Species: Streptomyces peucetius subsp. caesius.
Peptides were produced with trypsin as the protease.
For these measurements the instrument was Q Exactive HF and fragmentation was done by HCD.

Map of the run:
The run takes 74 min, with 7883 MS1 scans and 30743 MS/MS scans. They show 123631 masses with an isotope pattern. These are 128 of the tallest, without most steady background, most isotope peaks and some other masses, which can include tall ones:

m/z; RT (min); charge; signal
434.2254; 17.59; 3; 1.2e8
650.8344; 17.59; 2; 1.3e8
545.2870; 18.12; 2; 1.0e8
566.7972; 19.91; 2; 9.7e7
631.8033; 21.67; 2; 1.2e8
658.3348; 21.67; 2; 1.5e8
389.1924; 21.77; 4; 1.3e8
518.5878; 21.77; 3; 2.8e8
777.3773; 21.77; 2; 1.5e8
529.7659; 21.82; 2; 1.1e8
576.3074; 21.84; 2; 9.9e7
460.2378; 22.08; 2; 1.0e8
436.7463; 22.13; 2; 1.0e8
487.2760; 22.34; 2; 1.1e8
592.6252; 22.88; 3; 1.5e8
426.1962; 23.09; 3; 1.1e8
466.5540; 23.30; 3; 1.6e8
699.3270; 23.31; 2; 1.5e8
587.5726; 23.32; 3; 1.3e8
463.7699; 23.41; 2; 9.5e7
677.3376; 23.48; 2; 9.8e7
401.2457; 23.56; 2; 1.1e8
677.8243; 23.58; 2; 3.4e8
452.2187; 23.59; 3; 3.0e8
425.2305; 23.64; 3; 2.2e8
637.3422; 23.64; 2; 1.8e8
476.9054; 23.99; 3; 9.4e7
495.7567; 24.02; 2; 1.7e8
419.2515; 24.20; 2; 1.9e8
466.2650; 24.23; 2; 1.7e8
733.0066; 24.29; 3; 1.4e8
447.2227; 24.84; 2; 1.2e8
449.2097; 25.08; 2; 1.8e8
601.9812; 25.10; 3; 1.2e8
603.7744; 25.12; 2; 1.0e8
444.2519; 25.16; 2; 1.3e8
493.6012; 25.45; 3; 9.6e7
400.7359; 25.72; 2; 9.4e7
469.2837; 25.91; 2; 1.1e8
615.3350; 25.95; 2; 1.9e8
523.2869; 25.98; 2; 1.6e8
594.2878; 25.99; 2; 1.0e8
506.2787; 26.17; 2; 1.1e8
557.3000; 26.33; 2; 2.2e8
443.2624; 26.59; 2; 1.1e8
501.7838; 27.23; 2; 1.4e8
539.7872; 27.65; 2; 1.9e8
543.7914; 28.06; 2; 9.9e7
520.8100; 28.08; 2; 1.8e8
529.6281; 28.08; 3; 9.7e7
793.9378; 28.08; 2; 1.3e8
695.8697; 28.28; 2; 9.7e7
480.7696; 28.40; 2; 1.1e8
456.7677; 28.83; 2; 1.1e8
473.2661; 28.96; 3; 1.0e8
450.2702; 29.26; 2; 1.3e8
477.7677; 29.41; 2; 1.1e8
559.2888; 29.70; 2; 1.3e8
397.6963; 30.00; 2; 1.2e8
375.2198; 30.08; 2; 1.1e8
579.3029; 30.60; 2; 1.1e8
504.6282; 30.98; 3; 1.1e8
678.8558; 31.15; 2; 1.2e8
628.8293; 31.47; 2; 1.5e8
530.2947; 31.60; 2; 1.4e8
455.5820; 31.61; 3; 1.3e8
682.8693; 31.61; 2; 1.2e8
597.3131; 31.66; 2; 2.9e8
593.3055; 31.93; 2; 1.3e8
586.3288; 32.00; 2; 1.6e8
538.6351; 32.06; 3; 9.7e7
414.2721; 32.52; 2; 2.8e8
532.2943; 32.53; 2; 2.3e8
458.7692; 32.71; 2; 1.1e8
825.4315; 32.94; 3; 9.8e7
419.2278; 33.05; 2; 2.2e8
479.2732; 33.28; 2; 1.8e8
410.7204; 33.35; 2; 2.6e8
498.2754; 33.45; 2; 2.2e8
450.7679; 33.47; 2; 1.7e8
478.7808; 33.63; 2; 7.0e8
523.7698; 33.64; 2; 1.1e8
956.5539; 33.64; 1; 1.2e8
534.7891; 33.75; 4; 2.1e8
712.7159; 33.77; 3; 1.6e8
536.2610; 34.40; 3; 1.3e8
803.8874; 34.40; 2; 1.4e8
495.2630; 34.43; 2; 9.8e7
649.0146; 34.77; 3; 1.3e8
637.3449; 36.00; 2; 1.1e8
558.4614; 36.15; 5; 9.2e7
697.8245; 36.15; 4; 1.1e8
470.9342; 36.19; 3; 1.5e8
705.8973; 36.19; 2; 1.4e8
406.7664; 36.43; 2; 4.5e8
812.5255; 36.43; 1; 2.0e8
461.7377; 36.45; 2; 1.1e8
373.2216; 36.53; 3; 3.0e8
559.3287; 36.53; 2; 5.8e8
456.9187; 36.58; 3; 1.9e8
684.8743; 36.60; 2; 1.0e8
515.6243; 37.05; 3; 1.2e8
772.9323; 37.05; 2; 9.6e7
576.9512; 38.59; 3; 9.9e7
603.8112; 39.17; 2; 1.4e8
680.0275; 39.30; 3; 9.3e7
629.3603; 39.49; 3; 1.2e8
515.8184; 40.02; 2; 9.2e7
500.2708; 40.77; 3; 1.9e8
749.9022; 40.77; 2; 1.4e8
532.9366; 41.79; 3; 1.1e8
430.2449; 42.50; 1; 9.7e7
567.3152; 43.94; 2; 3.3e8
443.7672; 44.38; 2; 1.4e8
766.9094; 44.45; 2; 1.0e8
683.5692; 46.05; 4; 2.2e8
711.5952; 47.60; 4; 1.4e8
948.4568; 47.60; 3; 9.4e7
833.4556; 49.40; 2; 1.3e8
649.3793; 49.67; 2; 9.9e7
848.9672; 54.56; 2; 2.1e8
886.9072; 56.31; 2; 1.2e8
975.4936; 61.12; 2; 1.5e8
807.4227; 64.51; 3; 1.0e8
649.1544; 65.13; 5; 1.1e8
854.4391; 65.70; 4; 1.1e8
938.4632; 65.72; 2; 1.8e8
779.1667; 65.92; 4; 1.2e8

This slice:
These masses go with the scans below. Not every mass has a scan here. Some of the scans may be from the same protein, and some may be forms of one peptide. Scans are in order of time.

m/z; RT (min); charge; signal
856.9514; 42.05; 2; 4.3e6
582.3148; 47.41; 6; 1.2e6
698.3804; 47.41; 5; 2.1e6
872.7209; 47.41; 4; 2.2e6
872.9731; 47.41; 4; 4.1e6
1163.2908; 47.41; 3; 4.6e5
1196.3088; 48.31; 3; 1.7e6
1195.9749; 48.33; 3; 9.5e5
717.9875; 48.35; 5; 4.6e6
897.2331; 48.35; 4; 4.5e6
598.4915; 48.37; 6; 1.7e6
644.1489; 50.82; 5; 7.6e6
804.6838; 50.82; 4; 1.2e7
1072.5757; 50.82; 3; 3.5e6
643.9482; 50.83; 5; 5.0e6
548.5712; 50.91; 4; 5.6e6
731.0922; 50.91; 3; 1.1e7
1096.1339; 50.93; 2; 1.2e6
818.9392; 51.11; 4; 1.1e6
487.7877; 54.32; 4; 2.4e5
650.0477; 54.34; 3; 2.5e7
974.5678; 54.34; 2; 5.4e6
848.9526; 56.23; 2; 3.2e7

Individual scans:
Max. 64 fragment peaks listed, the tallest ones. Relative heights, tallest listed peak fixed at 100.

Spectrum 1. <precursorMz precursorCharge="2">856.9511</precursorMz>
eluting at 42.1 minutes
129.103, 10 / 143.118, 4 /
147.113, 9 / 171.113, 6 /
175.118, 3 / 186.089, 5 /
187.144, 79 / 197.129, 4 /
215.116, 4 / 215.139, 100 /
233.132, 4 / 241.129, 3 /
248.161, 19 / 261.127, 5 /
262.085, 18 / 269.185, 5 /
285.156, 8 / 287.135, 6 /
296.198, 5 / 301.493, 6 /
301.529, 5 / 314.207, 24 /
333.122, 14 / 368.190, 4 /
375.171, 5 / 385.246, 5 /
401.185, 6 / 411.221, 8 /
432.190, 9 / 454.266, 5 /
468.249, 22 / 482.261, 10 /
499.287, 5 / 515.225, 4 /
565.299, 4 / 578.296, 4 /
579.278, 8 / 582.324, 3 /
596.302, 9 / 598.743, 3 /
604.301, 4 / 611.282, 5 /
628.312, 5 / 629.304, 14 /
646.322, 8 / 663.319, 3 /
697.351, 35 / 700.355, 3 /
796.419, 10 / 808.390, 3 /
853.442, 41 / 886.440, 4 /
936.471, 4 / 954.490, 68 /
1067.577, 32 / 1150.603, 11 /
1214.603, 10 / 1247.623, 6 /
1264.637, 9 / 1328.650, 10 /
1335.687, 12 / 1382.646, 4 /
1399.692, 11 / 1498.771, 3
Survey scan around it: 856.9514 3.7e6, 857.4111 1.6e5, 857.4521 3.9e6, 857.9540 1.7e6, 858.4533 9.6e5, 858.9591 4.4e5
Fragment ions: [(129.103, "y1-H2O+"), (143.118, "int(VA-CO)"), (147.113, "y1+"), (171.113, "int(VA)"), (186.089, "int(AN)"), (187.144, "a2+"), (197.129, "b2-H2O+"), (215.139, "b2+"), (233.132, "int(M[Oxidation]I-CO)"), (248.161, "y2+"), (261.127, "int(M[Oxidation]I)"), (262.085, "int(NM[Oxidation])"), (285.156, "int(VAN)"), (287.135, "int(TQG)"), (296.198, "b3-H2O+"), (314.207, "b3+"), (333.122, "int(ANM[Oxidation])"), (375.171, "int(NM[Oxidation]I)"), (385.246, "b4+"), (411.221, "y3+"), (432.190, "int(VANM[Oxidation])"), (468.249, "y4+"), (482.261, "b5-NH3+"), (499.287, "b5+"), (578.296, "y5-H2O+"), (579.278, "y5-NH3+"), (582.324, "b6-CH4SO+"), (596.302, "y5+"), (628.312, "b6-H2O+"), (629.304, "b6-NH3+"), (646.322, "b6+"), (697.351, "y6+"), (700.355, "y13++"), (796.419, "y7+"), (853.442, "y8+"), (936.471, "y9-H2O+"), (954.490, "y9+"), (1067.577, "y10+"), (1150.603, "y11-CH4SO+"), (1214.603, "y11+"), (1328.650, "y12+"), (1335.687, "y13-CH4SO+"), (1399.692, "y13+"), (1498.771, "y14+")]
Putative peptide: TLVANM[Oxidation]ITGVTQGYTK [99%]
From: Large ribosomal subunit protein uL6 (rplF, A0ABY6IA43)

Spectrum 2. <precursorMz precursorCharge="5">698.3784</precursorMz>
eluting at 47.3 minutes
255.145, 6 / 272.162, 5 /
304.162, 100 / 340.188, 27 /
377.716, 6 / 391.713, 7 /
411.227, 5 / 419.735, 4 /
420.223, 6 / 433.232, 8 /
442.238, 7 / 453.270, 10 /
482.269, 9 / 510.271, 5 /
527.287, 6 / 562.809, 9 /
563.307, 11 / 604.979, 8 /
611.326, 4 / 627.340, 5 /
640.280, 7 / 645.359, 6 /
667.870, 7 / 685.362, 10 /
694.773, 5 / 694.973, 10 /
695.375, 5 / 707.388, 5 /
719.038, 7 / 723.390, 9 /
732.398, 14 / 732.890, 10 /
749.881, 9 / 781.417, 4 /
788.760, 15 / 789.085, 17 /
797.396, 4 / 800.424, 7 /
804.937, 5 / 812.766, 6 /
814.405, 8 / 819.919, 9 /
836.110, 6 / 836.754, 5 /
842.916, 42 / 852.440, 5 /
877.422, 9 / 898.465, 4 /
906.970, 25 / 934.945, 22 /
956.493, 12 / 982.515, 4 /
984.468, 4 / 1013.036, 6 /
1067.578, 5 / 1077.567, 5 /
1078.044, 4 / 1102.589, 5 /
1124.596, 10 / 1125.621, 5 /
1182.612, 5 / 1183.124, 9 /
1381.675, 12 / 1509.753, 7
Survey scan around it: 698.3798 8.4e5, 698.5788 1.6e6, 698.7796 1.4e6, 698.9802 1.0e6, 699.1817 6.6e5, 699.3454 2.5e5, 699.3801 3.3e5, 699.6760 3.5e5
Fragment ions: [(255.145, "b3-H2O+"), (272.162, "int(GTL)"), (304.162, "y2+"), (340.188, "int(PIE)"), (391.713, "b8++"), (411.227, "int(APIE)"), (433.232, "b9-H2O++"), (442.238, "b9++"), (453.270, "int(PIEI)"), (527.287, "b11++"), (562.809, "b12++"), (563.307, "b12++ 13C"), (604.979, "y16+++"), (611.326, "b13++"), (627.340, "b7-H2O+"), (645.359, "b7+"), (667.870, "b14++"), (685.362, "y12++"), (694.773, "precursor-H2O^5"), (694.973, "precursor-NH3^5"), (723.390, "b15-H2O++"), (732.398, "b15++"), (749.881, "y13++"), (788.760, "y21+++"), (814.405, "y14++"), (836.110, "y23+++"), (842.916, "y15++"), (898.465, "y16-NH3++"), (906.970, "y16++"), (956.493, "y17++"), (982.515, "b10+"), (1013.036, "y18++"), (1077.567, "y19++"), (1124.596, "b12+"), (1182.612, "y21++")]
Putative peptide: GSKGTLTHTVAAPIEIVKGEEGVLNVTRPNDER [99%]
From: Large ribosomal subunit protein uL6 (rplF, A0ABY6IA43)

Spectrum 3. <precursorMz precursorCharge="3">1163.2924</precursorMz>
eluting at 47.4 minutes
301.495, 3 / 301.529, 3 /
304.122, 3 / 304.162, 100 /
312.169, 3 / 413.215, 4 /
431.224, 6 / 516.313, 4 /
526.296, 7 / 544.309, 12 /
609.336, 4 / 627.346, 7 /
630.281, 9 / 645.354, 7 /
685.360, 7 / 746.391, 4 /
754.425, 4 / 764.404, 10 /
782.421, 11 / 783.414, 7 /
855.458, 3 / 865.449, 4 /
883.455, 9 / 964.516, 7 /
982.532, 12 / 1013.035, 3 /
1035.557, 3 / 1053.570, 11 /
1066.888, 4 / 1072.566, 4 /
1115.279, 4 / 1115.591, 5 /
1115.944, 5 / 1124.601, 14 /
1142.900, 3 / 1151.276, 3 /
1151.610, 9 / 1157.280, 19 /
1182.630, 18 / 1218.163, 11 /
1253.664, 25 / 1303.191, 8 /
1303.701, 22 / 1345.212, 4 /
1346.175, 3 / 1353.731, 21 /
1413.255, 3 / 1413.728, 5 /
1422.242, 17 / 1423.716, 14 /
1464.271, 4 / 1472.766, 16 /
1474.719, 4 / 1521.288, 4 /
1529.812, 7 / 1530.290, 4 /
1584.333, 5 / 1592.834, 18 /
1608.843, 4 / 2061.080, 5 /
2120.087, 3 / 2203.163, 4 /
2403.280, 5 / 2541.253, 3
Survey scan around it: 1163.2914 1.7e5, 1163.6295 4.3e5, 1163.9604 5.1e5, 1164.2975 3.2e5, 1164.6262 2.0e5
The same neutral mass as scan 2, in a different charge state and at about the same time. Recurring here: that scan's b7+, b10+, b12+, y2+, y12++, y18++ and y21++.
Fragment ions: [(304.162, "y2+"), (312.169, "b4-H2O+"), (413.215, "b5-H2O+"), (431.224, "b5+"), (516.313, "a6+"), (526.296, "b6-H2O+"), (544.309, "b6+"), (627.346, "b7-H2O+"), (630.281, "y5+"), (645.354, "b7+"), (685.360, "y12++"), (764.404, "b8-H2O+"), (782.421, "b8+"), (865.449, "b9-H2O+"), (883.455, "b9+"), (964.516, "b10-H2O+"), (982.532, "b10+"), (1013.035, "y18++"), (1035.557, "b11-H2O+"), (1053.570, "b11+"), (1072.566, "y30+++"), (1124.601, "b12+"), (1157.280, "precursor-H2O+++"), (1182.630, "y21++"), (1218.163, "y22++"), (1253.664, "y23++"), (1303.191, "y24++"), (1303.701, "y24++ 13C"), (1345.212, "y25-NH3++"), (1353.731, "y25++"), (1413.255, "y26-H2O++"), (1413.728, "y26-NH3++"), (1422.242, "y26++"), (1464.271, "y27-NH3++"), (1472.766, "y27++"), (1584.333, "b31-NH3++"), (1592.834, "b31++")]
Putative peptide: GSKGTLTHTVAAPIEIVKGEEGVLNVTRPNDER [90%]
From: Large ribosomal subunit protein uL6 (rplF, A0ABY6IA43)

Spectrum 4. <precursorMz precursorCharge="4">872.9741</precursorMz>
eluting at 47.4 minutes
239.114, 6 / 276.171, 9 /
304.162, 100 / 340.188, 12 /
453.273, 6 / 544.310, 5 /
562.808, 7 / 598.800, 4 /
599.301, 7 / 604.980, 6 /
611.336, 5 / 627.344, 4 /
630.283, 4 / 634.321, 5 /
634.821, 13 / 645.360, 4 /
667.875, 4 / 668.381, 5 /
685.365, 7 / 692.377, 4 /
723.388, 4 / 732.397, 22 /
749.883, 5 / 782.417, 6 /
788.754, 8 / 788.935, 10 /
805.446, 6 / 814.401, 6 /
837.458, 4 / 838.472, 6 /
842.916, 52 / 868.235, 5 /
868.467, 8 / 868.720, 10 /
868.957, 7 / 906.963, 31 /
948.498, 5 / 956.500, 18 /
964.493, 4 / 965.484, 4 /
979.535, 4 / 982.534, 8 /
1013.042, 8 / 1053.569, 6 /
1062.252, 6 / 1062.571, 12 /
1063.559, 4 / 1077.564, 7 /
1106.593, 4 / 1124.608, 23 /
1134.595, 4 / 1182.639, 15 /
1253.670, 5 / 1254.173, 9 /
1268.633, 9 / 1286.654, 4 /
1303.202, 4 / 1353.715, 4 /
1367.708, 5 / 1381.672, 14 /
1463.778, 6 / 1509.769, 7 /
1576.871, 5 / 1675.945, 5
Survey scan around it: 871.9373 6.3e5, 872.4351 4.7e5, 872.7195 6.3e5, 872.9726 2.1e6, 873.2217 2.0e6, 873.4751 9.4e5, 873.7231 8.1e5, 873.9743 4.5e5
Fragment ions: [(239.114, "int(TH)"), (304.162, "y2+"), (340.188, "int(PIE)"), (453.273, "int(PIEI)"), (544.310, "b6+"), (562.808, "b12++"), (598.800, "y10-NH3++"), (599.301, "y10-NH3++ 13C"), (604.980, "y16+++"), (611.336, "b13++"), (627.344, "b7-H2O+"), (630.283, "y5+"), (645.360, "b7+"), (667.875, "b14++"), (668.381, "b14++ 13C"), (685.365, "y12++"), (723.388, "b15-H2O++"), (732.397, "b15++"), (749.883, "y13++"), (782.417, "b8+"), (788.754, "y21+++"), (788.935, "b16++"), (814.401, "y14++"), (838.472, "b17++"), (842.916, "y15++"), (868.467, "precursor-NH3++++"), (868.720, "precursor-NH3++++ 13C"), (906.963, "y16++"), (948.498, "y26+++"), (956.500, "y17++"), (982.534, "b10+"), (1013.042, "y18++"), (1053.569, "b11+"), (1077.564, "y19++"), (1106.593, "b12-H2O+"), (1124.608, "b12+"), (1182.639, "y21++"), (1253.670, "y23++"), (1254.173, "y23++ 13C"), (1303.202, "y24++"), (1353.715, "y25++"), (1463.778, "b15+"), (1576.871, "b16+"), (1675.945, "b17+")]
Putative peptide: GSKGTLTHTVAAPIEIVKGEEGVLNVTRPNDER with an M+1 precursor [99%]
From: Large ribosomal subunit protein uL6 (rplF, A0ABY6IA43)

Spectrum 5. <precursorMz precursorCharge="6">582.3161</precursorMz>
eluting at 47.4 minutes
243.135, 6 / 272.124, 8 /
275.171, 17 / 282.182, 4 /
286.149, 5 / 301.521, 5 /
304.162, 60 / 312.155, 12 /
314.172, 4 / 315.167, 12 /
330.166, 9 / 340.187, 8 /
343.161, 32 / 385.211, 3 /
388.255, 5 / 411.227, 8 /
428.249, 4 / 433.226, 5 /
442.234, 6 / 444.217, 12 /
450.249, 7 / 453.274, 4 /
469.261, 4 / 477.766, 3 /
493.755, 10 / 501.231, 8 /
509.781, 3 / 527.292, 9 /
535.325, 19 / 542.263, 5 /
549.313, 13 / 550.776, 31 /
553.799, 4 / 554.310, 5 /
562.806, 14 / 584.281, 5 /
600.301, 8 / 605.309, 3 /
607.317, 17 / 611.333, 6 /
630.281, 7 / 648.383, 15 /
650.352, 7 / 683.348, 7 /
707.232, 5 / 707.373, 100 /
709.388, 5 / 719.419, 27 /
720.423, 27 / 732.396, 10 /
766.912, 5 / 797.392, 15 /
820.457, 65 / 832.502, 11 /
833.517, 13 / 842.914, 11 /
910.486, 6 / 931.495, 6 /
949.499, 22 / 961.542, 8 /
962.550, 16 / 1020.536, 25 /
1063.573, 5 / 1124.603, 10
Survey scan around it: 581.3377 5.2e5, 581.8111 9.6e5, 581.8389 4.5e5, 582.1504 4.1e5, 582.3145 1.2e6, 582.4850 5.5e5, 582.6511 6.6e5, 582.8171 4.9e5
Fragment ions: [(282.182, "int(API)"), (286.149, "y2-H2O+"), (304.162, "y2+"), (314.172, "b7-H2O++"), (315.167, "int(KGE)"), (340.187, "int(PIE)"), (411.227, "int(APIE)"), (428.249, "int(LNVT)"), (433.226, "b9-H2O++"), (442.234, "b9++"), (444.217, "y7++"), (493.755, "y8++"), (527.292, "b11++"), (542.263, "y9-NH3++"), (550.776, "y9++"), (553.799, "b12-H2O++"), (562.806, "b12++"), (607.317, "y10++"), (611.333, "b13++"), (630.281, "y5+"), (732.396, "b15++"), (842.914, "y15++"), (1124.603, "b12+")]
Putative peptide: GSKGTLTHTVAAPIEIVKGEEGVLNVTRPNDER with an M+1 precursor [90%]
From: Large ribosomal subunit protein uL6 (rplF, A0ABY6IA43)

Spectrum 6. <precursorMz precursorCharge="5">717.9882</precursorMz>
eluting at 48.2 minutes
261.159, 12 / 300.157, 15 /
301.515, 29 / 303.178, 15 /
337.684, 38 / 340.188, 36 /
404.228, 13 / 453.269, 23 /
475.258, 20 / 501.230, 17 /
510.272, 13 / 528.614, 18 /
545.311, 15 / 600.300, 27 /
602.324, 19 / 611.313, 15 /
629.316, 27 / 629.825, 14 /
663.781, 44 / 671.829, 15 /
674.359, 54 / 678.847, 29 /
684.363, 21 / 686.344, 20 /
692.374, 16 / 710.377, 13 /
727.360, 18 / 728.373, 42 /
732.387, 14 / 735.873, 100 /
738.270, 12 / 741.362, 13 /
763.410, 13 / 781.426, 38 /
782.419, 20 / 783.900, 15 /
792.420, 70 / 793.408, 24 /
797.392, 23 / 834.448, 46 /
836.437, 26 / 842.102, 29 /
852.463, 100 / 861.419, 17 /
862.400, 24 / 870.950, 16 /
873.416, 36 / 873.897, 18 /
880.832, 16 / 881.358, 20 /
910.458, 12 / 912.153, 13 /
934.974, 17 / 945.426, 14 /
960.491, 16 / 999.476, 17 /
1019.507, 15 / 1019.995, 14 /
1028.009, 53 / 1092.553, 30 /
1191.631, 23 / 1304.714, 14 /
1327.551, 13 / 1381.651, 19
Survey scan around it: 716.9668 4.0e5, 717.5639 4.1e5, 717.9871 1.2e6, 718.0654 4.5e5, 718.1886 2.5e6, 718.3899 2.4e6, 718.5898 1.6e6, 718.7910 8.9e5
Fragment ions: [(261.159, "y2+"), (337.684, "y5++"), (340.188, "int(PIE)"), (453.269, "int(PIEI)"), (475.258, "b10++"), (510.272, "b5+"), (528.614, "y13+++"), (545.311, "y4+"), (611.313, "b6+"), (629.316, "y10++"), (674.359, "y5+"), (678.847, "y11++"), (692.374, "b7-H2O+"), (710.377, "b7+"), (727.360, "y12-NH3++"), (728.373, "y19+++"), (735.873, "y12++"), (763.410, "b8-H2O+"), (781.426, "b8+"), (783.900, "y13-NH3++"), (792.420, "y13++"), (834.448, "b9-H2O+"), (842.102, "y22+++"), (852.463, "b9+"), (912.153, "y24+++"), (934.974, "y16++"), (1019.507, "y18-NH3++"), (1028.009, "y18++"), (1191.631, "b12+"), (1304.714, "b13+")]
Putative peptide: GTLTHTVAAPIEIVKGEEGVLNVTRPNDERQNK [99%]
From: Large ribosomal subunit protein uL6 (rplF, A0ABY6IA43)

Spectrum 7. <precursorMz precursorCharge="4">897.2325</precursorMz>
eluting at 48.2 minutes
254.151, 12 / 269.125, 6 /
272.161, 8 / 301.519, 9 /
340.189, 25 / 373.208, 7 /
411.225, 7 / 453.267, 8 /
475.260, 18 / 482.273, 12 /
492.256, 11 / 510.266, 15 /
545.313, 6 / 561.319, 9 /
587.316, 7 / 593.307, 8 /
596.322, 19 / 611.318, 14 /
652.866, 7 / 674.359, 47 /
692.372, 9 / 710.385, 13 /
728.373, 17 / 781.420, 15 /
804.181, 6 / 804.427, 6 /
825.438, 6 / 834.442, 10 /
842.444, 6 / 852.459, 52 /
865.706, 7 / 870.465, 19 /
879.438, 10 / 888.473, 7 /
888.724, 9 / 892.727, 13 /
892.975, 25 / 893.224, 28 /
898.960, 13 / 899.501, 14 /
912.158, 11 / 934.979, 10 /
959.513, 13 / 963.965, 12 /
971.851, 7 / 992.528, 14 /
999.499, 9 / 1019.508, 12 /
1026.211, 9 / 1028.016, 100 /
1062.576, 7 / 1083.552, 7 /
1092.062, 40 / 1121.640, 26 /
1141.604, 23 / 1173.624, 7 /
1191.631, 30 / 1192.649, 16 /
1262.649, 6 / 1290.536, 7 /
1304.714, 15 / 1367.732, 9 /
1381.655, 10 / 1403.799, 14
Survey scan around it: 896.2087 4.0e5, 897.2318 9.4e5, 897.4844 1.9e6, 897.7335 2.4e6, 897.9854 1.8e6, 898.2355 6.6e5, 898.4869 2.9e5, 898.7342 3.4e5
The same neutral mass as scan 6, at another charge and at about the same time. Recurring here: scan 6's b12+, b13+, y4+, y5+, y16++, y18++, y19+++ and y24+++.
Fragment ions: [(254.151, "b3-H2O+"), (272.161, "b3+"), (340.189, "int(PIE)"), (373.208, "b4+"), (411.225, "int(APIE)"), (453.267, "int(PIEI)"), (475.260, "b10++"), (482.273, "a5+"), (492.256, "b5-H2O+"), (510.266, "b5+"), (545.313, "y4+"), (587.316, "b12-H2O++"), (593.307, "b6-H2O+"), (596.322, "b12++"), (611.318, "b6+"), (652.866, "b13++"), (674.359, "y5+"), (692.372, "b7-H2O+"), (710.385, "b7+"), (728.373, "y19+++"), (781.420, "b8+"), (834.442, "b9-H2O+"), (852.459, "b9+"), (870.465, "y15++"), (892.727, "precursor-H2O++++"), (892.975, "precursor-NH3++++"), (893.224, "precursor-NH3++++ 13C"), (912.158, "y24+++"), (934.979, "y16++"), (959.513, "y26+++"), (992.528, "y27+++"), (999.499, "y17++"), (1019.508, "y18-NH3++"), (1026.211, "y28+++"), (1028.016, "y18++"), (1062.576, "b11+"), (1083.552, "y19-NH3++"), (1092.062, "y19++"), (1141.604, "y20++"), (1173.624, "b12-H2O+"), (1191.631, "b12+"), (1262.649, "y22++"), (1304.714, "b13+"), (1367.732, "y24++"), (1403.799, "b14+")]
Putative peptide: GTLTHTVAAPIEIVKGEEGVLNVTRPNDERQNK [99%]
From: Large ribosomal subunit protein uL6 (rplF, A0ABY6IA43)

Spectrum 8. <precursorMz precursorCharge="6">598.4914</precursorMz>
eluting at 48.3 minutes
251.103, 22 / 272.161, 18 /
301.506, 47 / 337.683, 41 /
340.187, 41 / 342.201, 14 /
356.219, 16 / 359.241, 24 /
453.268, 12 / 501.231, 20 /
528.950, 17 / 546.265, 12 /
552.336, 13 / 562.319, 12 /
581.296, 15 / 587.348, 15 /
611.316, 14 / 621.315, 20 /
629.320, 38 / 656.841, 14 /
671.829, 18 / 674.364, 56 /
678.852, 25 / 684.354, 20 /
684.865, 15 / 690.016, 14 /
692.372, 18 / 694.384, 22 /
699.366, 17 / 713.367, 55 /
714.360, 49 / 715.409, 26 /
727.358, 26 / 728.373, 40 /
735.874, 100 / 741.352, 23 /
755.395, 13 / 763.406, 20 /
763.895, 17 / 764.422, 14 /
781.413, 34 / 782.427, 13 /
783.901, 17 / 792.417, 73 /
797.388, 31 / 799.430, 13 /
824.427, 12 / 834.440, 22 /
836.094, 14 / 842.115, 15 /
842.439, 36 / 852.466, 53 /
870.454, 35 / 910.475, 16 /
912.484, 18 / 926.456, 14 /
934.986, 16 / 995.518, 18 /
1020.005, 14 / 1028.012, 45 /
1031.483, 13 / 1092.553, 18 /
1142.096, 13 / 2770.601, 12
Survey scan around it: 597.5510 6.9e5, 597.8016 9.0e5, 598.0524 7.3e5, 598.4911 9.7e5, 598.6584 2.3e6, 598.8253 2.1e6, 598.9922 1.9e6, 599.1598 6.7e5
The same neutral mass as scan 6, at another charge and at about the same time. Recurring here: scan 6's y10++, y11++, y12++, y13++, y16++, y18++, y19+++ and y22+++.
Fragment ions: [(272.161, "b3+"), (337.683, "y5++"), (340.187, "int(PIE)"), (342.201, "int(EIV)"), (356.219, "int(IEI)"), (453.268, "int(PIEI)"), (552.336, "int(PIEIV)"), (611.316, "b6+"), (629.320, "y10++"), (674.364, "y5+"), (678.852, "y11++"), (692.372, "b7-H2O+"), (727.358, "y12-NH3++"), (728.373, "y19+++"), (735.874, "y12++"), (763.406, "b8-H2O+"), (781.413, "b8+"), (783.901, "y13-NH3++"), (792.417, "y13++"), (834.440, "b9-H2O+"), (842.115, "y22+++"), (852.466, "b9+"), (870.454, "y15++"), (926.456, "y16-NH3++"), (934.986, "y16++"), (1028.012, "y18++")]
Putative peptide: GTLTHTVAAPIEIVKGEEGVLNVTRPNDERQNK [90%]
From: Large ribosomal subunit protein uL6 (rplF, A0ABY6IA43)

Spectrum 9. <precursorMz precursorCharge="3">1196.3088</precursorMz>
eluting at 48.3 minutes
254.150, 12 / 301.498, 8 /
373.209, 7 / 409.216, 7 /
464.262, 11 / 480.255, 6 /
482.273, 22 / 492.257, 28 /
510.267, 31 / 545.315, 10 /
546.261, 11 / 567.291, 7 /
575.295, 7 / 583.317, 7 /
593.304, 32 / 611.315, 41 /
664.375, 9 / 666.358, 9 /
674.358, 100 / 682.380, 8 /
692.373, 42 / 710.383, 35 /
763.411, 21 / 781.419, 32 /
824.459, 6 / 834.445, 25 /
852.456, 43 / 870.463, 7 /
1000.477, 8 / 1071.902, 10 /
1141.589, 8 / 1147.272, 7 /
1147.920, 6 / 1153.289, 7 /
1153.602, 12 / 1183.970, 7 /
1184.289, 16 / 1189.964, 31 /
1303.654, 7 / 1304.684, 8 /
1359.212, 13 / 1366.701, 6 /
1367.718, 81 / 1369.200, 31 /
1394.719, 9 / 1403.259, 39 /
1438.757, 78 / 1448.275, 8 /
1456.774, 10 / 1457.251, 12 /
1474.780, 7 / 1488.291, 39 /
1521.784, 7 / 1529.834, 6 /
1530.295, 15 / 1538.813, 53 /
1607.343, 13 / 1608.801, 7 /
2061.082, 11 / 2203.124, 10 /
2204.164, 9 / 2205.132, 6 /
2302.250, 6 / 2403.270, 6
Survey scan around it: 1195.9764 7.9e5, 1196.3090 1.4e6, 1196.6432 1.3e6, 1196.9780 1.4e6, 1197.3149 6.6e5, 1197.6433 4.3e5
Fragment ions: [(254.150, "b3-H2O+"), (373.209, "b4+"), (409.216, "int(HTVA)"), (482.273, "a5+"), (492.257, "b5-H2O+"), (510.267, "b5+"), (545.315, "y4+"), (583.317, "a6+"), (593.304, "b6-H2O+"), (611.315, "b6+"), (674.358, "y5+"), (692.373, "b7-H2O+"), (710.383, "b7+"), (763.411, "b8-H2O+"), (781.419, "b8+"), (824.459, "a9+"), (834.445, "b9-H2O+"), (852.456, "b9+"), (870.463, "y15++"), (1000.477, "y8+"), (1141.589, "y20++"), (1189.964, "precursor-H2O+++"), (1359.212, "y24-NH3++"), (1367.718, "y24++"), (1394.719, "y25-NH3++"), (1403.259, "y25++"), (1438.757, "y26++"), (1448.275, "b28-NH3++"), (1456.774, "b28++"), (1488.291, "y27++"), (1529.834, "y28-H2O++"), (1530.295, "y28-NH3++"), (1538.813, "y28++"), (1607.343, "y29++")]
Putative peptide: GTLTHTVAAPIEIVKGEEGVLNVTRPNDERQNK with an M+1 precursor [90%]
From: Large ribosomal subunit protein uL6 (rplF, A0ABY6IA43)

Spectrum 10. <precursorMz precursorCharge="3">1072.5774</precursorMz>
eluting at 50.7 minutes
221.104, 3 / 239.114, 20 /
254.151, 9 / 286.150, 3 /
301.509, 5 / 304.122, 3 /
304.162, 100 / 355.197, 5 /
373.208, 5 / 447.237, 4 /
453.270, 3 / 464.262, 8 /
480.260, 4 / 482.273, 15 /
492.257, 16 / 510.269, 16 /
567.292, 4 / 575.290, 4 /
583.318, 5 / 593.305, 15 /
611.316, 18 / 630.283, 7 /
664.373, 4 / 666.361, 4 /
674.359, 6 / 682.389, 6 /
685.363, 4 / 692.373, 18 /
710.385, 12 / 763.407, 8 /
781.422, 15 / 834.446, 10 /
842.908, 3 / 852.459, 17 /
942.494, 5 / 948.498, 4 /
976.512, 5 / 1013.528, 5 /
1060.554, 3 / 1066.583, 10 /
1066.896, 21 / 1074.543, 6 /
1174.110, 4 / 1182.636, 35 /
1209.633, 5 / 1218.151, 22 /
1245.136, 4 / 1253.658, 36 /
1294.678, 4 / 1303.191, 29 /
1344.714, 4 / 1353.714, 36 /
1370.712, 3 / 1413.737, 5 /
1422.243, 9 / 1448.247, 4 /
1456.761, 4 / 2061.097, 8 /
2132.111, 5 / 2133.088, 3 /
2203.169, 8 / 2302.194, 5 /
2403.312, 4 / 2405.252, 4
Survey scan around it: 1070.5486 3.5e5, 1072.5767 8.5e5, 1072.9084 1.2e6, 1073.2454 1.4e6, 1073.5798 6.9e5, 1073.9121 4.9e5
Relative to scan 3, this peptide measures about 272.15 Da lighter. The peaks in common include scan 3's y5+, y12++, y21++, y22++, y23++, y24++, y25++ and y26++. Moved by the same mass: scan 3's b7+ to 373.208 (b4+ here), b8+ to 510.269 (b5+ here), b9+ to 611.316 (b6+ here), b10+ to 710.385 (b7+ here), b11+ to 781.422 (b8+ here).
Fragment ions: [(221.104, "int(TH-H2O)"), (239.114, "int(TH)"), (254.151, "b3-H2O+"), (286.150, "y2-H2O+"), (304.162, "y2+"), (355.197, "b4-H2O+"), (373.208, "b4+"), (453.270, "int(PIEI)"), (482.273, "a5+"), (492.257, "b5-H2O+"), (510.269, "b5+"), (583.318, "a6+"), (593.305, "b6-H2O+"), (611.316, "b6+"), (630.283, "y5+"), (682.389, "a7+"), (685.363, "y12++"), (692.373, "b7-H2O+"), (710.385, "b7+"), (763.407, "b8-H2O+"), (781.422, "b8+"), (834.446, "b9-H2O+"), (842.908, "y15++"), (852.459, "b9+"), (1066.583, "precursor-H2O+++"), (1066.896, "precursor-NH3+++"), (1174.110, "y21-NH3++"), (1182.636, "y21++"), (1209.633, "y22-NH3++"), (1218.151, "y22++"), (1245.136, "y23-NH3++"), (1253.658, "y23++"), (1294.678, "y11-H2O+"), (1303.191, "y24++"), (1344.714, "y25-H2O++"), (1353.714, "y25++"), (1413.737, "y26-NH3++"), (1422.243, "y26++"), (1448.247, "b28-NH3++"), (1456.761, "b28++")]
Putative peptide: GTLTHTVAAPIEIVKGEEGVLNVTRPNDER [90%]
From: Large ribosomal subunit protein uL6 (rplF, A0ABY6IA43)

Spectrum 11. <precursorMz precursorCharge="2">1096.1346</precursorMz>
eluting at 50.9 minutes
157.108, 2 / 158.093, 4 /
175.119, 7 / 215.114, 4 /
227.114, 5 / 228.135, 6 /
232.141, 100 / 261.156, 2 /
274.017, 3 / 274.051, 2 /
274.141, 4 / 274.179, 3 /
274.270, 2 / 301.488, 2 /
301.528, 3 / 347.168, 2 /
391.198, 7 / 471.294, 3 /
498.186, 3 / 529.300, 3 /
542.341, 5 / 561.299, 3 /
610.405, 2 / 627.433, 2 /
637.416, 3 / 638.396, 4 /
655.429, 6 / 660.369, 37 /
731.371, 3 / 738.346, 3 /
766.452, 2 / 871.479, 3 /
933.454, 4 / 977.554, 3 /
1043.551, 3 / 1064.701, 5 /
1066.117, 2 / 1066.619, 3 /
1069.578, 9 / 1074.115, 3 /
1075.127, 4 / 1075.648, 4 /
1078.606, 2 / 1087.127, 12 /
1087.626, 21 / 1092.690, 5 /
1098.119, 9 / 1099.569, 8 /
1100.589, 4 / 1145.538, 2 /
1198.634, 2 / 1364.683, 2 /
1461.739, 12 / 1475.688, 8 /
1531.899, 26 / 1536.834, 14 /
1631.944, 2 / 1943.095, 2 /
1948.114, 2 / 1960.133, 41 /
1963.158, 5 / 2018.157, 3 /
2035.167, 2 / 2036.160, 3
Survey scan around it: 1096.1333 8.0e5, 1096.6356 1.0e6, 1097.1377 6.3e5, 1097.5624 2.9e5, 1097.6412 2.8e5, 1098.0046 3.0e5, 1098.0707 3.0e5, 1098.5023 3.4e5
Fragment ions: [(157.108, "y1-H2O+"), (158.093, "y1-NH3+"), (175.119, "y1+"), (215.114, "y2-NH3+"), (227.114, "b2-NH3+"), (228.135, "int(QV)"), (232.141, "y2+"), (347.168, "y3+"), (542.341, "b5+"), (561.299, "y5+"), (627.433, "a6+"), (637.416, "b6-H2O+"), (638.396, "b6-NH3+"), (655.429, "b6+"), (660.369, "y6+"), (766.452, "b15++"), (1064.701, "a10+"), (1087.127, "precursor-H2O++"), (1087.626, "precursor-NH3++"), (1092.690, "b10+"), (1099.569, "y11+"), (1198.634, "y12+"), (1531.899, "b15+"), (1536.834, "y15+"), (1943.095, "b19-NH3+"), (1948.114, "y19+"), (1960.133, "b19+")]
Putative peptide: SRIGKLPIQVPAGVDVTIDGR [99%]
From: Large ribosomal subunit protein uL6 (rplF, A0ABY6IA43)

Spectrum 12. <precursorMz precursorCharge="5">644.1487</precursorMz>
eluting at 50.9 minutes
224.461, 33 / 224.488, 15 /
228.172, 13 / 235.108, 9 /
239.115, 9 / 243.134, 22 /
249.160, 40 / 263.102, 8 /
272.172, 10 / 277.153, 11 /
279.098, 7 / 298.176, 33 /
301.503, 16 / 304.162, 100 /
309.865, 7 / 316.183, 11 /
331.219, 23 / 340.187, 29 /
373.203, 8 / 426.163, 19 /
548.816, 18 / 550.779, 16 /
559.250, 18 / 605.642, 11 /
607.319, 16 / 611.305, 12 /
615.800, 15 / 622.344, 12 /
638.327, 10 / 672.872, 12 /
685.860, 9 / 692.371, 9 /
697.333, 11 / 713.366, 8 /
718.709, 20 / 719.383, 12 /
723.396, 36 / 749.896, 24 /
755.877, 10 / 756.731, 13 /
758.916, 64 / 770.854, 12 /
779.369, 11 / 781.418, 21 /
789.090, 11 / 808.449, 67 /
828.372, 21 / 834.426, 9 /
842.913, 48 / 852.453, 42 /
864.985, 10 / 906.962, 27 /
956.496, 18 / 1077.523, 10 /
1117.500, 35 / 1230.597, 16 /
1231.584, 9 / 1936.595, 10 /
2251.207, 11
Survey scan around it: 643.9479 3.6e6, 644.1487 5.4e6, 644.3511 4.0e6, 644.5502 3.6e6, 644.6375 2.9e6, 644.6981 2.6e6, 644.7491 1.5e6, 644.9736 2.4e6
Fragment ions: [(298.176, "int(TLT-H2O)"), (304.162, "y2+"), (316.183, "int(TLT)"), (340.187, "int(PIE)"), (373.203, "b4+"), (550.779, "y9++"), (607.319, "y10++"), (611.305, "b6+"), (692.371, "b7-H2O+"), (718.709, "y19+++"), (781.418, "b8+"), (842.913, "y15++"), (852.453, "b9+"), (906.962, "y16++"), (956.496, "y17++")]
Putative peptide: GTLTHTVAAPIEIVKGEEGVLNVTRPNDER with an M+1 precursor [90%]
From: Large ribosomal subunit protein uL6 (rplF, A0ABY6IA43)

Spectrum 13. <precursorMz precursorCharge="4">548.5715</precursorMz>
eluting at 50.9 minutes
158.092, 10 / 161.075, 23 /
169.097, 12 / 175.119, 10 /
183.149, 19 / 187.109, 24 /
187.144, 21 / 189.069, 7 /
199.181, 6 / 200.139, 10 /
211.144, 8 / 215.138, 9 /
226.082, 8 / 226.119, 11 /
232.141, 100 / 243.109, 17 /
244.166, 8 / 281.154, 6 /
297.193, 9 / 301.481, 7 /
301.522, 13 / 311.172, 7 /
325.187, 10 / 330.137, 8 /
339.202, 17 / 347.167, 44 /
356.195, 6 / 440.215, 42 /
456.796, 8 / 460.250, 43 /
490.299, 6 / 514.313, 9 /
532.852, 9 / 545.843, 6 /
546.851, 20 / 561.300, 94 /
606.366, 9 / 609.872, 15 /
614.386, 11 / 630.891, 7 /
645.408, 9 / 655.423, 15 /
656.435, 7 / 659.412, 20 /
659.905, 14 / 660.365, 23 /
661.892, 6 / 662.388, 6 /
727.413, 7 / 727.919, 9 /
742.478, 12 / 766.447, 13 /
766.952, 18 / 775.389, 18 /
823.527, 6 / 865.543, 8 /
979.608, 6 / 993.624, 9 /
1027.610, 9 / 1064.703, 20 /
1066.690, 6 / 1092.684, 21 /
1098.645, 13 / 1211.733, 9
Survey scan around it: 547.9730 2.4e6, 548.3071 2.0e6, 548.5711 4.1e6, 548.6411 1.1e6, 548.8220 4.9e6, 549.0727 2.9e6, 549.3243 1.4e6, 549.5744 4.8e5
The same neutral mass as scan 11, in a different charge state and at about the same time. Recurring here: that scan's b6+, b10+, b15++, y1+, y2+, y3+, y5+ and y6+.
Fragment ions: [(158.092, "y1-NH3+"), (169.097, "int(PA)"), (175.119, "y1+"), (183.149, "int(LP-CO)"), (187.144, "int(TI-CO)"), (211.144, "int(LP)"), (215.138, "int(TI)"), (226.119, "int(PAG)"), (232.141, "y2+"), (281.154, "y5++"), (325.187, "int(QVP)"), (330.137, "y3-NH3+"), (339.202, "int(PIQ)"), (347.167, "y3+"), (440.215, "int(PAGVD)"), (460.250, "y4+"), (546.851, "b10++"), (561.300, "y5+"), (630.891, "b12++"), (655.423, "b6+"), (659.412, "b13++"), (660.365, "y6+"), (766.447, "b15++"), (766.952, "b15++ 13C"), (775.389, "y7+"), (993.624, "b9+"), (1092.684, "b10+")]
Putative peptide: SRIGKLPIQVPAGVDVTIDGR [99%]
From: Large ribosomal subunit protein uL6 (rplF, A0ABY6IA43)

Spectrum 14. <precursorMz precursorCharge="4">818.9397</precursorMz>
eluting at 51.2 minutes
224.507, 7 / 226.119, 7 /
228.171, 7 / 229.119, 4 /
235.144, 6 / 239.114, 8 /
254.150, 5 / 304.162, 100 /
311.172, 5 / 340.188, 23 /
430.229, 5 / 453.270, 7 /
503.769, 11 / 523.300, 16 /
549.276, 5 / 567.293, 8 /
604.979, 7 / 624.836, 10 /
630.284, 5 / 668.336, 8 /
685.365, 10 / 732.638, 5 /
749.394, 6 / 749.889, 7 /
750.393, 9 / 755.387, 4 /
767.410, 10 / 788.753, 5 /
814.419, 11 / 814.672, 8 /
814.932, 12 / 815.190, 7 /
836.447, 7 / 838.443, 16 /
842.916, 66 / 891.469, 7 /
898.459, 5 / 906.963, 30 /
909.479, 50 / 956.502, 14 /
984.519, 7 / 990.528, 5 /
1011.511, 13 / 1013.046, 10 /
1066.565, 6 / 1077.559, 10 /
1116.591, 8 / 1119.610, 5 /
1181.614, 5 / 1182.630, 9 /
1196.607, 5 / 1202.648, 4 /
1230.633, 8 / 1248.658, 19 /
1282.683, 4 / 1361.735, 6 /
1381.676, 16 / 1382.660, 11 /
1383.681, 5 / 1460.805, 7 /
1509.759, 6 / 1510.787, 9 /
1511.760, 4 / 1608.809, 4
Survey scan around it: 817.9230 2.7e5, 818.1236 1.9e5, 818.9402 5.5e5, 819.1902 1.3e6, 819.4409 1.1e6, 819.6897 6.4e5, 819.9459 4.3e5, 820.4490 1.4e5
Fragment ions: [(228.171, "int(VK)"), (239.114, "int(TH)"), (304.162, "y2+"), (311.172, "b3-H2O+"), (340.188, "int(PIE)"), (430.229, "b4+"), (453.270, "int(PIEI)"), (503.769, "b10++"), (549.276, "b5-H2O+"), (567.293, "b5+"), (604.979, "y16+++"), (624.836, "b12++"), (630.284, "y5+"), (668.336, "b6+"), (685.365, "y12++"), (749.394, "b7-H2O+"), (749.889, "y13++"), (750.393, "y13++ 13C"), (767.410, "b7+"), (788.753, "y21+++"), (814.672, "precursor-NH3++++"), (838.443, "b8+"), (842.916, "y15++"), (891.469, "b9-H2O+"), (898.459, "y16-NH3++"), (906.963, "y16++"), (909.479, "b9+"), (956.502, "y17++"), (990.528, "b28+++"), (1013.046, "y18++"), (1077.559, "y19++"), (1119.610, "b11+"), (1182.630, "y21++"), (1196.607, "y10-NH3+"), (1230.633, "b12-H2O+"), (1248.658, "b12+"), (1361.735, "b13+"), (1460.805, "b14+")]
Putative peptide: [Carbamidomethyl]-GTLTHTVAAPIEIVKGEEGVLNVTRPNDER [40%] / GTLTH[Carbamidomethyl]TVAAPIEIVKGEEGVLNVTRPNDER [20%] / something unlisted [40%]
From: Large ribosomal subunit protein uL6 (rplF, A0ABY6IA43), if the peptide is right

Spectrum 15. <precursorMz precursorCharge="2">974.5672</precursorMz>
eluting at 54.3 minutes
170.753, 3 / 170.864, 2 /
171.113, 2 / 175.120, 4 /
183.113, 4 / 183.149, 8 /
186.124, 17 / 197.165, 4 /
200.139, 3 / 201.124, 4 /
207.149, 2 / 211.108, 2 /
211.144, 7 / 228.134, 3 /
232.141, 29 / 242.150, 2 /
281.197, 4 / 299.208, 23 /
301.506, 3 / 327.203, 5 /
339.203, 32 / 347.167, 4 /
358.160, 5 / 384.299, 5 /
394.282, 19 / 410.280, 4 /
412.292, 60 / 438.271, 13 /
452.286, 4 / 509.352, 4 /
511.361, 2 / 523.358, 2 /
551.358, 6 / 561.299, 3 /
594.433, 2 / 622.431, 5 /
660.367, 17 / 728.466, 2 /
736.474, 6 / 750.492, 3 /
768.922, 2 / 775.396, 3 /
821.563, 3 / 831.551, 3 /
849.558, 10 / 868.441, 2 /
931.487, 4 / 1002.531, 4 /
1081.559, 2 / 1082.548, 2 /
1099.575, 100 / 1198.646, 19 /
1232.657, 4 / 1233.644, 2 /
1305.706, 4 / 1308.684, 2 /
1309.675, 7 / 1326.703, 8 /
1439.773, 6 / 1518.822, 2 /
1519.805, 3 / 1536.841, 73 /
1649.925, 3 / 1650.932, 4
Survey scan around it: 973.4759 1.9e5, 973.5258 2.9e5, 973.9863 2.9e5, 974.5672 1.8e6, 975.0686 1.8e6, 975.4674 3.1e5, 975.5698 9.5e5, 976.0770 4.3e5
Against scan 11, this peptide measures about 243.13 Da lighter. Recurring here: that scan's y1+, y2+, y3+, y5+, y6+, y11+, y12+ and y15+. Shifted by that mass: scan 11's b5+ to 299.208 (b3+ here), b6+ to 412.292 (b4+ here), b10+ to 849.558 (b8+ here).
Fragment ions: [(171.113, "b2+"), (175.120, "y1+"), (183.113, "int(VT-H2O)"), (183.149, "int(LP-CO)"), (186.124, "int(GK)"), (200.139, "int(QV-CO)"), (201.124, "int(VT)"), (211.144, "int(LP)"), (228.134, "int(QV)"), (232.141, "y2+"), (242.150, "int(IQ)"), (281.197, "b3-H2O+"), (299.208, "b3+"), (339.203, "int(PIQ)"), (347.167, "y3+"), (384.299, "a4+"), (394.282, "b4-H2O+"), (412.292, "b4+"), (438.271, "int(PIQV)"), (452.286, "int(LPIQ)"), (561.299, "y5+"), (594.433, "a6+"), (622.431, "b6+"), (660.367, "y6+"), (750.492, "b7+"), (768.922, "y15++"), (775.396, "y7+"), (821.563, "a8+"), (831.551, "b8-H2O+"), (849.558, "b8+"), (931.487, "y9+"), (1002.531, "y10+"), (1081.559, "y11-H2O+"), (1082.548, "y11-NH3+"), (1099.575, "y11+"), (1198.646, "y12+"), (1308.684, "y13-H2O+"), (1309.675, "y13-NH3+"), (1326.703, "y13+"), (1518.822, "y15-H2O+"), (1519.805, "y15-NH3+"), (1536.841, "y15+"), (1649.925, "y16+"), (1650.932, "y16+ 13C")]
Putative peptide: IGKLPIQVPAGVDVTIDGR [99%]
From: Large ribosomal subunit protein uL6 (rplF, A0ABY6IA43)

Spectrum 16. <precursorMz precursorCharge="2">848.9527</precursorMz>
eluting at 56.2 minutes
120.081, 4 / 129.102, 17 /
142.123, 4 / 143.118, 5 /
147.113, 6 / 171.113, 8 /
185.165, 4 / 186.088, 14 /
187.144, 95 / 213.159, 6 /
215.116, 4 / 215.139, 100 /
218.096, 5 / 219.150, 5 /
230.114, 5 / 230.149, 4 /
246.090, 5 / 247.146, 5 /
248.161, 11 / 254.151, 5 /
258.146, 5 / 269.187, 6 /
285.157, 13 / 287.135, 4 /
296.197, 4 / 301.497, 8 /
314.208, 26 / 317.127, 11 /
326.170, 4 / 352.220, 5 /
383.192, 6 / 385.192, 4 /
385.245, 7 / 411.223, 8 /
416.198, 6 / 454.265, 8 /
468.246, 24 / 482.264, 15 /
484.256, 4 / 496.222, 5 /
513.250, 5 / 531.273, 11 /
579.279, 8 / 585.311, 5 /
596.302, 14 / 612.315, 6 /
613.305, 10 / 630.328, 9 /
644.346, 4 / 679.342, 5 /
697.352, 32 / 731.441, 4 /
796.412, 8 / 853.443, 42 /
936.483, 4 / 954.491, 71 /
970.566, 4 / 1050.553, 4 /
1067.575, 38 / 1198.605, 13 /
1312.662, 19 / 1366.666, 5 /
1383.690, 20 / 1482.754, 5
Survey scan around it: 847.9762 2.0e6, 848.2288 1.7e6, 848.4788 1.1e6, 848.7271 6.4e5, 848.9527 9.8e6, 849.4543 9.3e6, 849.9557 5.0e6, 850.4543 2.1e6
Against scan 1, the neutral mass is about 16.00 Da lighter. Shared peaks include scan 1's y2+, y3+, y4+, y5+, y6+, y8+, y9+ and y10+. Shifted by that mass: scan 1's b6+ to 630.328, y11+ to 1198.605, y12+ to 1312.662, y13+ to 1383.690, y14+ to 1482.754.
Fragment ions: [(129.102, "y1-H2O+"), (143.118, "int(VA-CO)"), (147.113, "y1+"), (171.113, "int(VA)"), (185.165, "int(LV-CO)"), (186.088, "int(AN)"), (187.144, "a2+"), (213.159, "int(LV)"), (215.139, "b2+"), (218.096, "int(NM-CO)"), (230.114, "int(TQ)"), (230.149, "y2-H2O+"), (246.090, "int(NM)"), (248.161, "y2+"), (258.146, "int(TGV)"), (285.157, "int(VAN)"), (287.135, "int(TQG)"), (296.197, "b3-H2O+"), (314.208, "b3+"), (317.127, "int(ANM)"), (385.245, "b4+"), (411.223, "y3+"), (416.198, "int(VANM)"), (468.246, "y4+"), (482.264, "b5-NH3+"), (579.279, "y5-NH3+"), (596.302, "y5+"), (612.315, "b6-H2O+"), (613.305, "b6-NH3+"), (630.328, "b6+"), (679.342, "y6-H2O+"), (697.352, "y6+"), (853.443, "y8+"), (936.483, "y9-H2O+"), (954.491, "y9+"), (1050.553, "y10-NH3+"), (1067.575, "y10+"), (1198.605, "y11+"), (1312.662, "y12+"), (1366.666, "y13-NH3+"), (1383.690, "y13+"), (1482.754, "y14+")]
Putative peptide: TLVANMITGVTQGYTK [99%]
From: Large ribosomal subunit protein uL6 (rplF, A0ABY6IA43)

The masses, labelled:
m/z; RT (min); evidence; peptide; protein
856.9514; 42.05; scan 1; TLVANM[Oxidation]ITGVTQGYTK; rplF
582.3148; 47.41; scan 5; GSKGTLTHTVAAPIEIVKGEEGVLNVTRPNDER with an M+1 precursor; rplF
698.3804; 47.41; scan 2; GSKGTLTHTVAAPIEIVKGEEGVLNVTRPNDER; rplF
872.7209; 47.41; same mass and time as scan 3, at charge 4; GSKGTLTHTVAAPIEIVKGEEGVLNVTRPNDER; rplF
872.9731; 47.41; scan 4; GSKGTLTHTVAAPIEIVKGEEGVLNVTRPNDER with an M+1 precursor; rplF
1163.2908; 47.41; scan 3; GSKGTLTHTVAAPIEIVKGEEGVLNVTRPNDER; rplF
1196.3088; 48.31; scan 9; GTLTHTVAAPIEIVKGEEGVLNVTRPNDERQNK with an M+1 precursor; rplF
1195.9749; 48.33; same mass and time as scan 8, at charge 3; GTLTHTVAAPIEIVKGEEGVLNVTRPNDERQNK; rplF
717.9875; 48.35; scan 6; GTLTHTVAAPIEIVKGEEGVLNVTRPNDERQNK; rplF
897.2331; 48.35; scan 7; GTLTHTVAAPIEIVKGEEGVLNVTRPNDERQNK; rplF
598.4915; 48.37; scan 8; GTLTHTVAAPIEIVKGEEGVLNVTRPNDERQNK; rplF
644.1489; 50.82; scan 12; GTLTHTVAAPIEIVKGEEGVLNVTRPNDER with an M+1 precursor; rplF
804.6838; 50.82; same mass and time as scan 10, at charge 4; GTLTHTVAAPIEIVKGEEGVLNVTRPNDER; rplF
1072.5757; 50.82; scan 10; GTLTHTVAAPIEIVKGEEGVLNVTRPNDER; rplF
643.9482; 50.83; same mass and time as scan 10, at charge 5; GTLTHTVAAPIEIVKGEEGVLNVTRPNDER; rplF
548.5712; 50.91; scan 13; SRIGKLPIQVPAGVDVTIDGR; rplF
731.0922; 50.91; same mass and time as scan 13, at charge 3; SRIGKLPIQVPAGVDVTIDGR; rplF
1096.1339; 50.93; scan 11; SRIGKLPIQVPAGVDVTIDGR; rplF
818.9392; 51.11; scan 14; [Carbamidomethyl]-GTLTHTVAAPIEIVKGEEGVLNVTRPNDER (only a guess); rplF, if the peptide is right
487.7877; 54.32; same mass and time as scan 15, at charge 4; IGKLPIQVPAGVDVTIDGR; rplF
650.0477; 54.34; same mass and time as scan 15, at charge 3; IGKLPIQVPAGVDVTIDGR; rplF
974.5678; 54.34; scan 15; IGKLPIQVPAGVDVTIDGR; rplF
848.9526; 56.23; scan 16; TLVANMITGVTQGYTK; rplF

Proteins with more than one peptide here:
- Scans 1, 2, 3, 4, 5, 6, 7, 8, 9, 10, 11, 12, 13, 15 and 16: 6 peptides of Large ribosomal subunit protein uL6 (rplF, A0ABY6IA43). These scans cover residues 2-22, 28-63 and 71-86 of its 179 residues. Scan 14 may belong here too.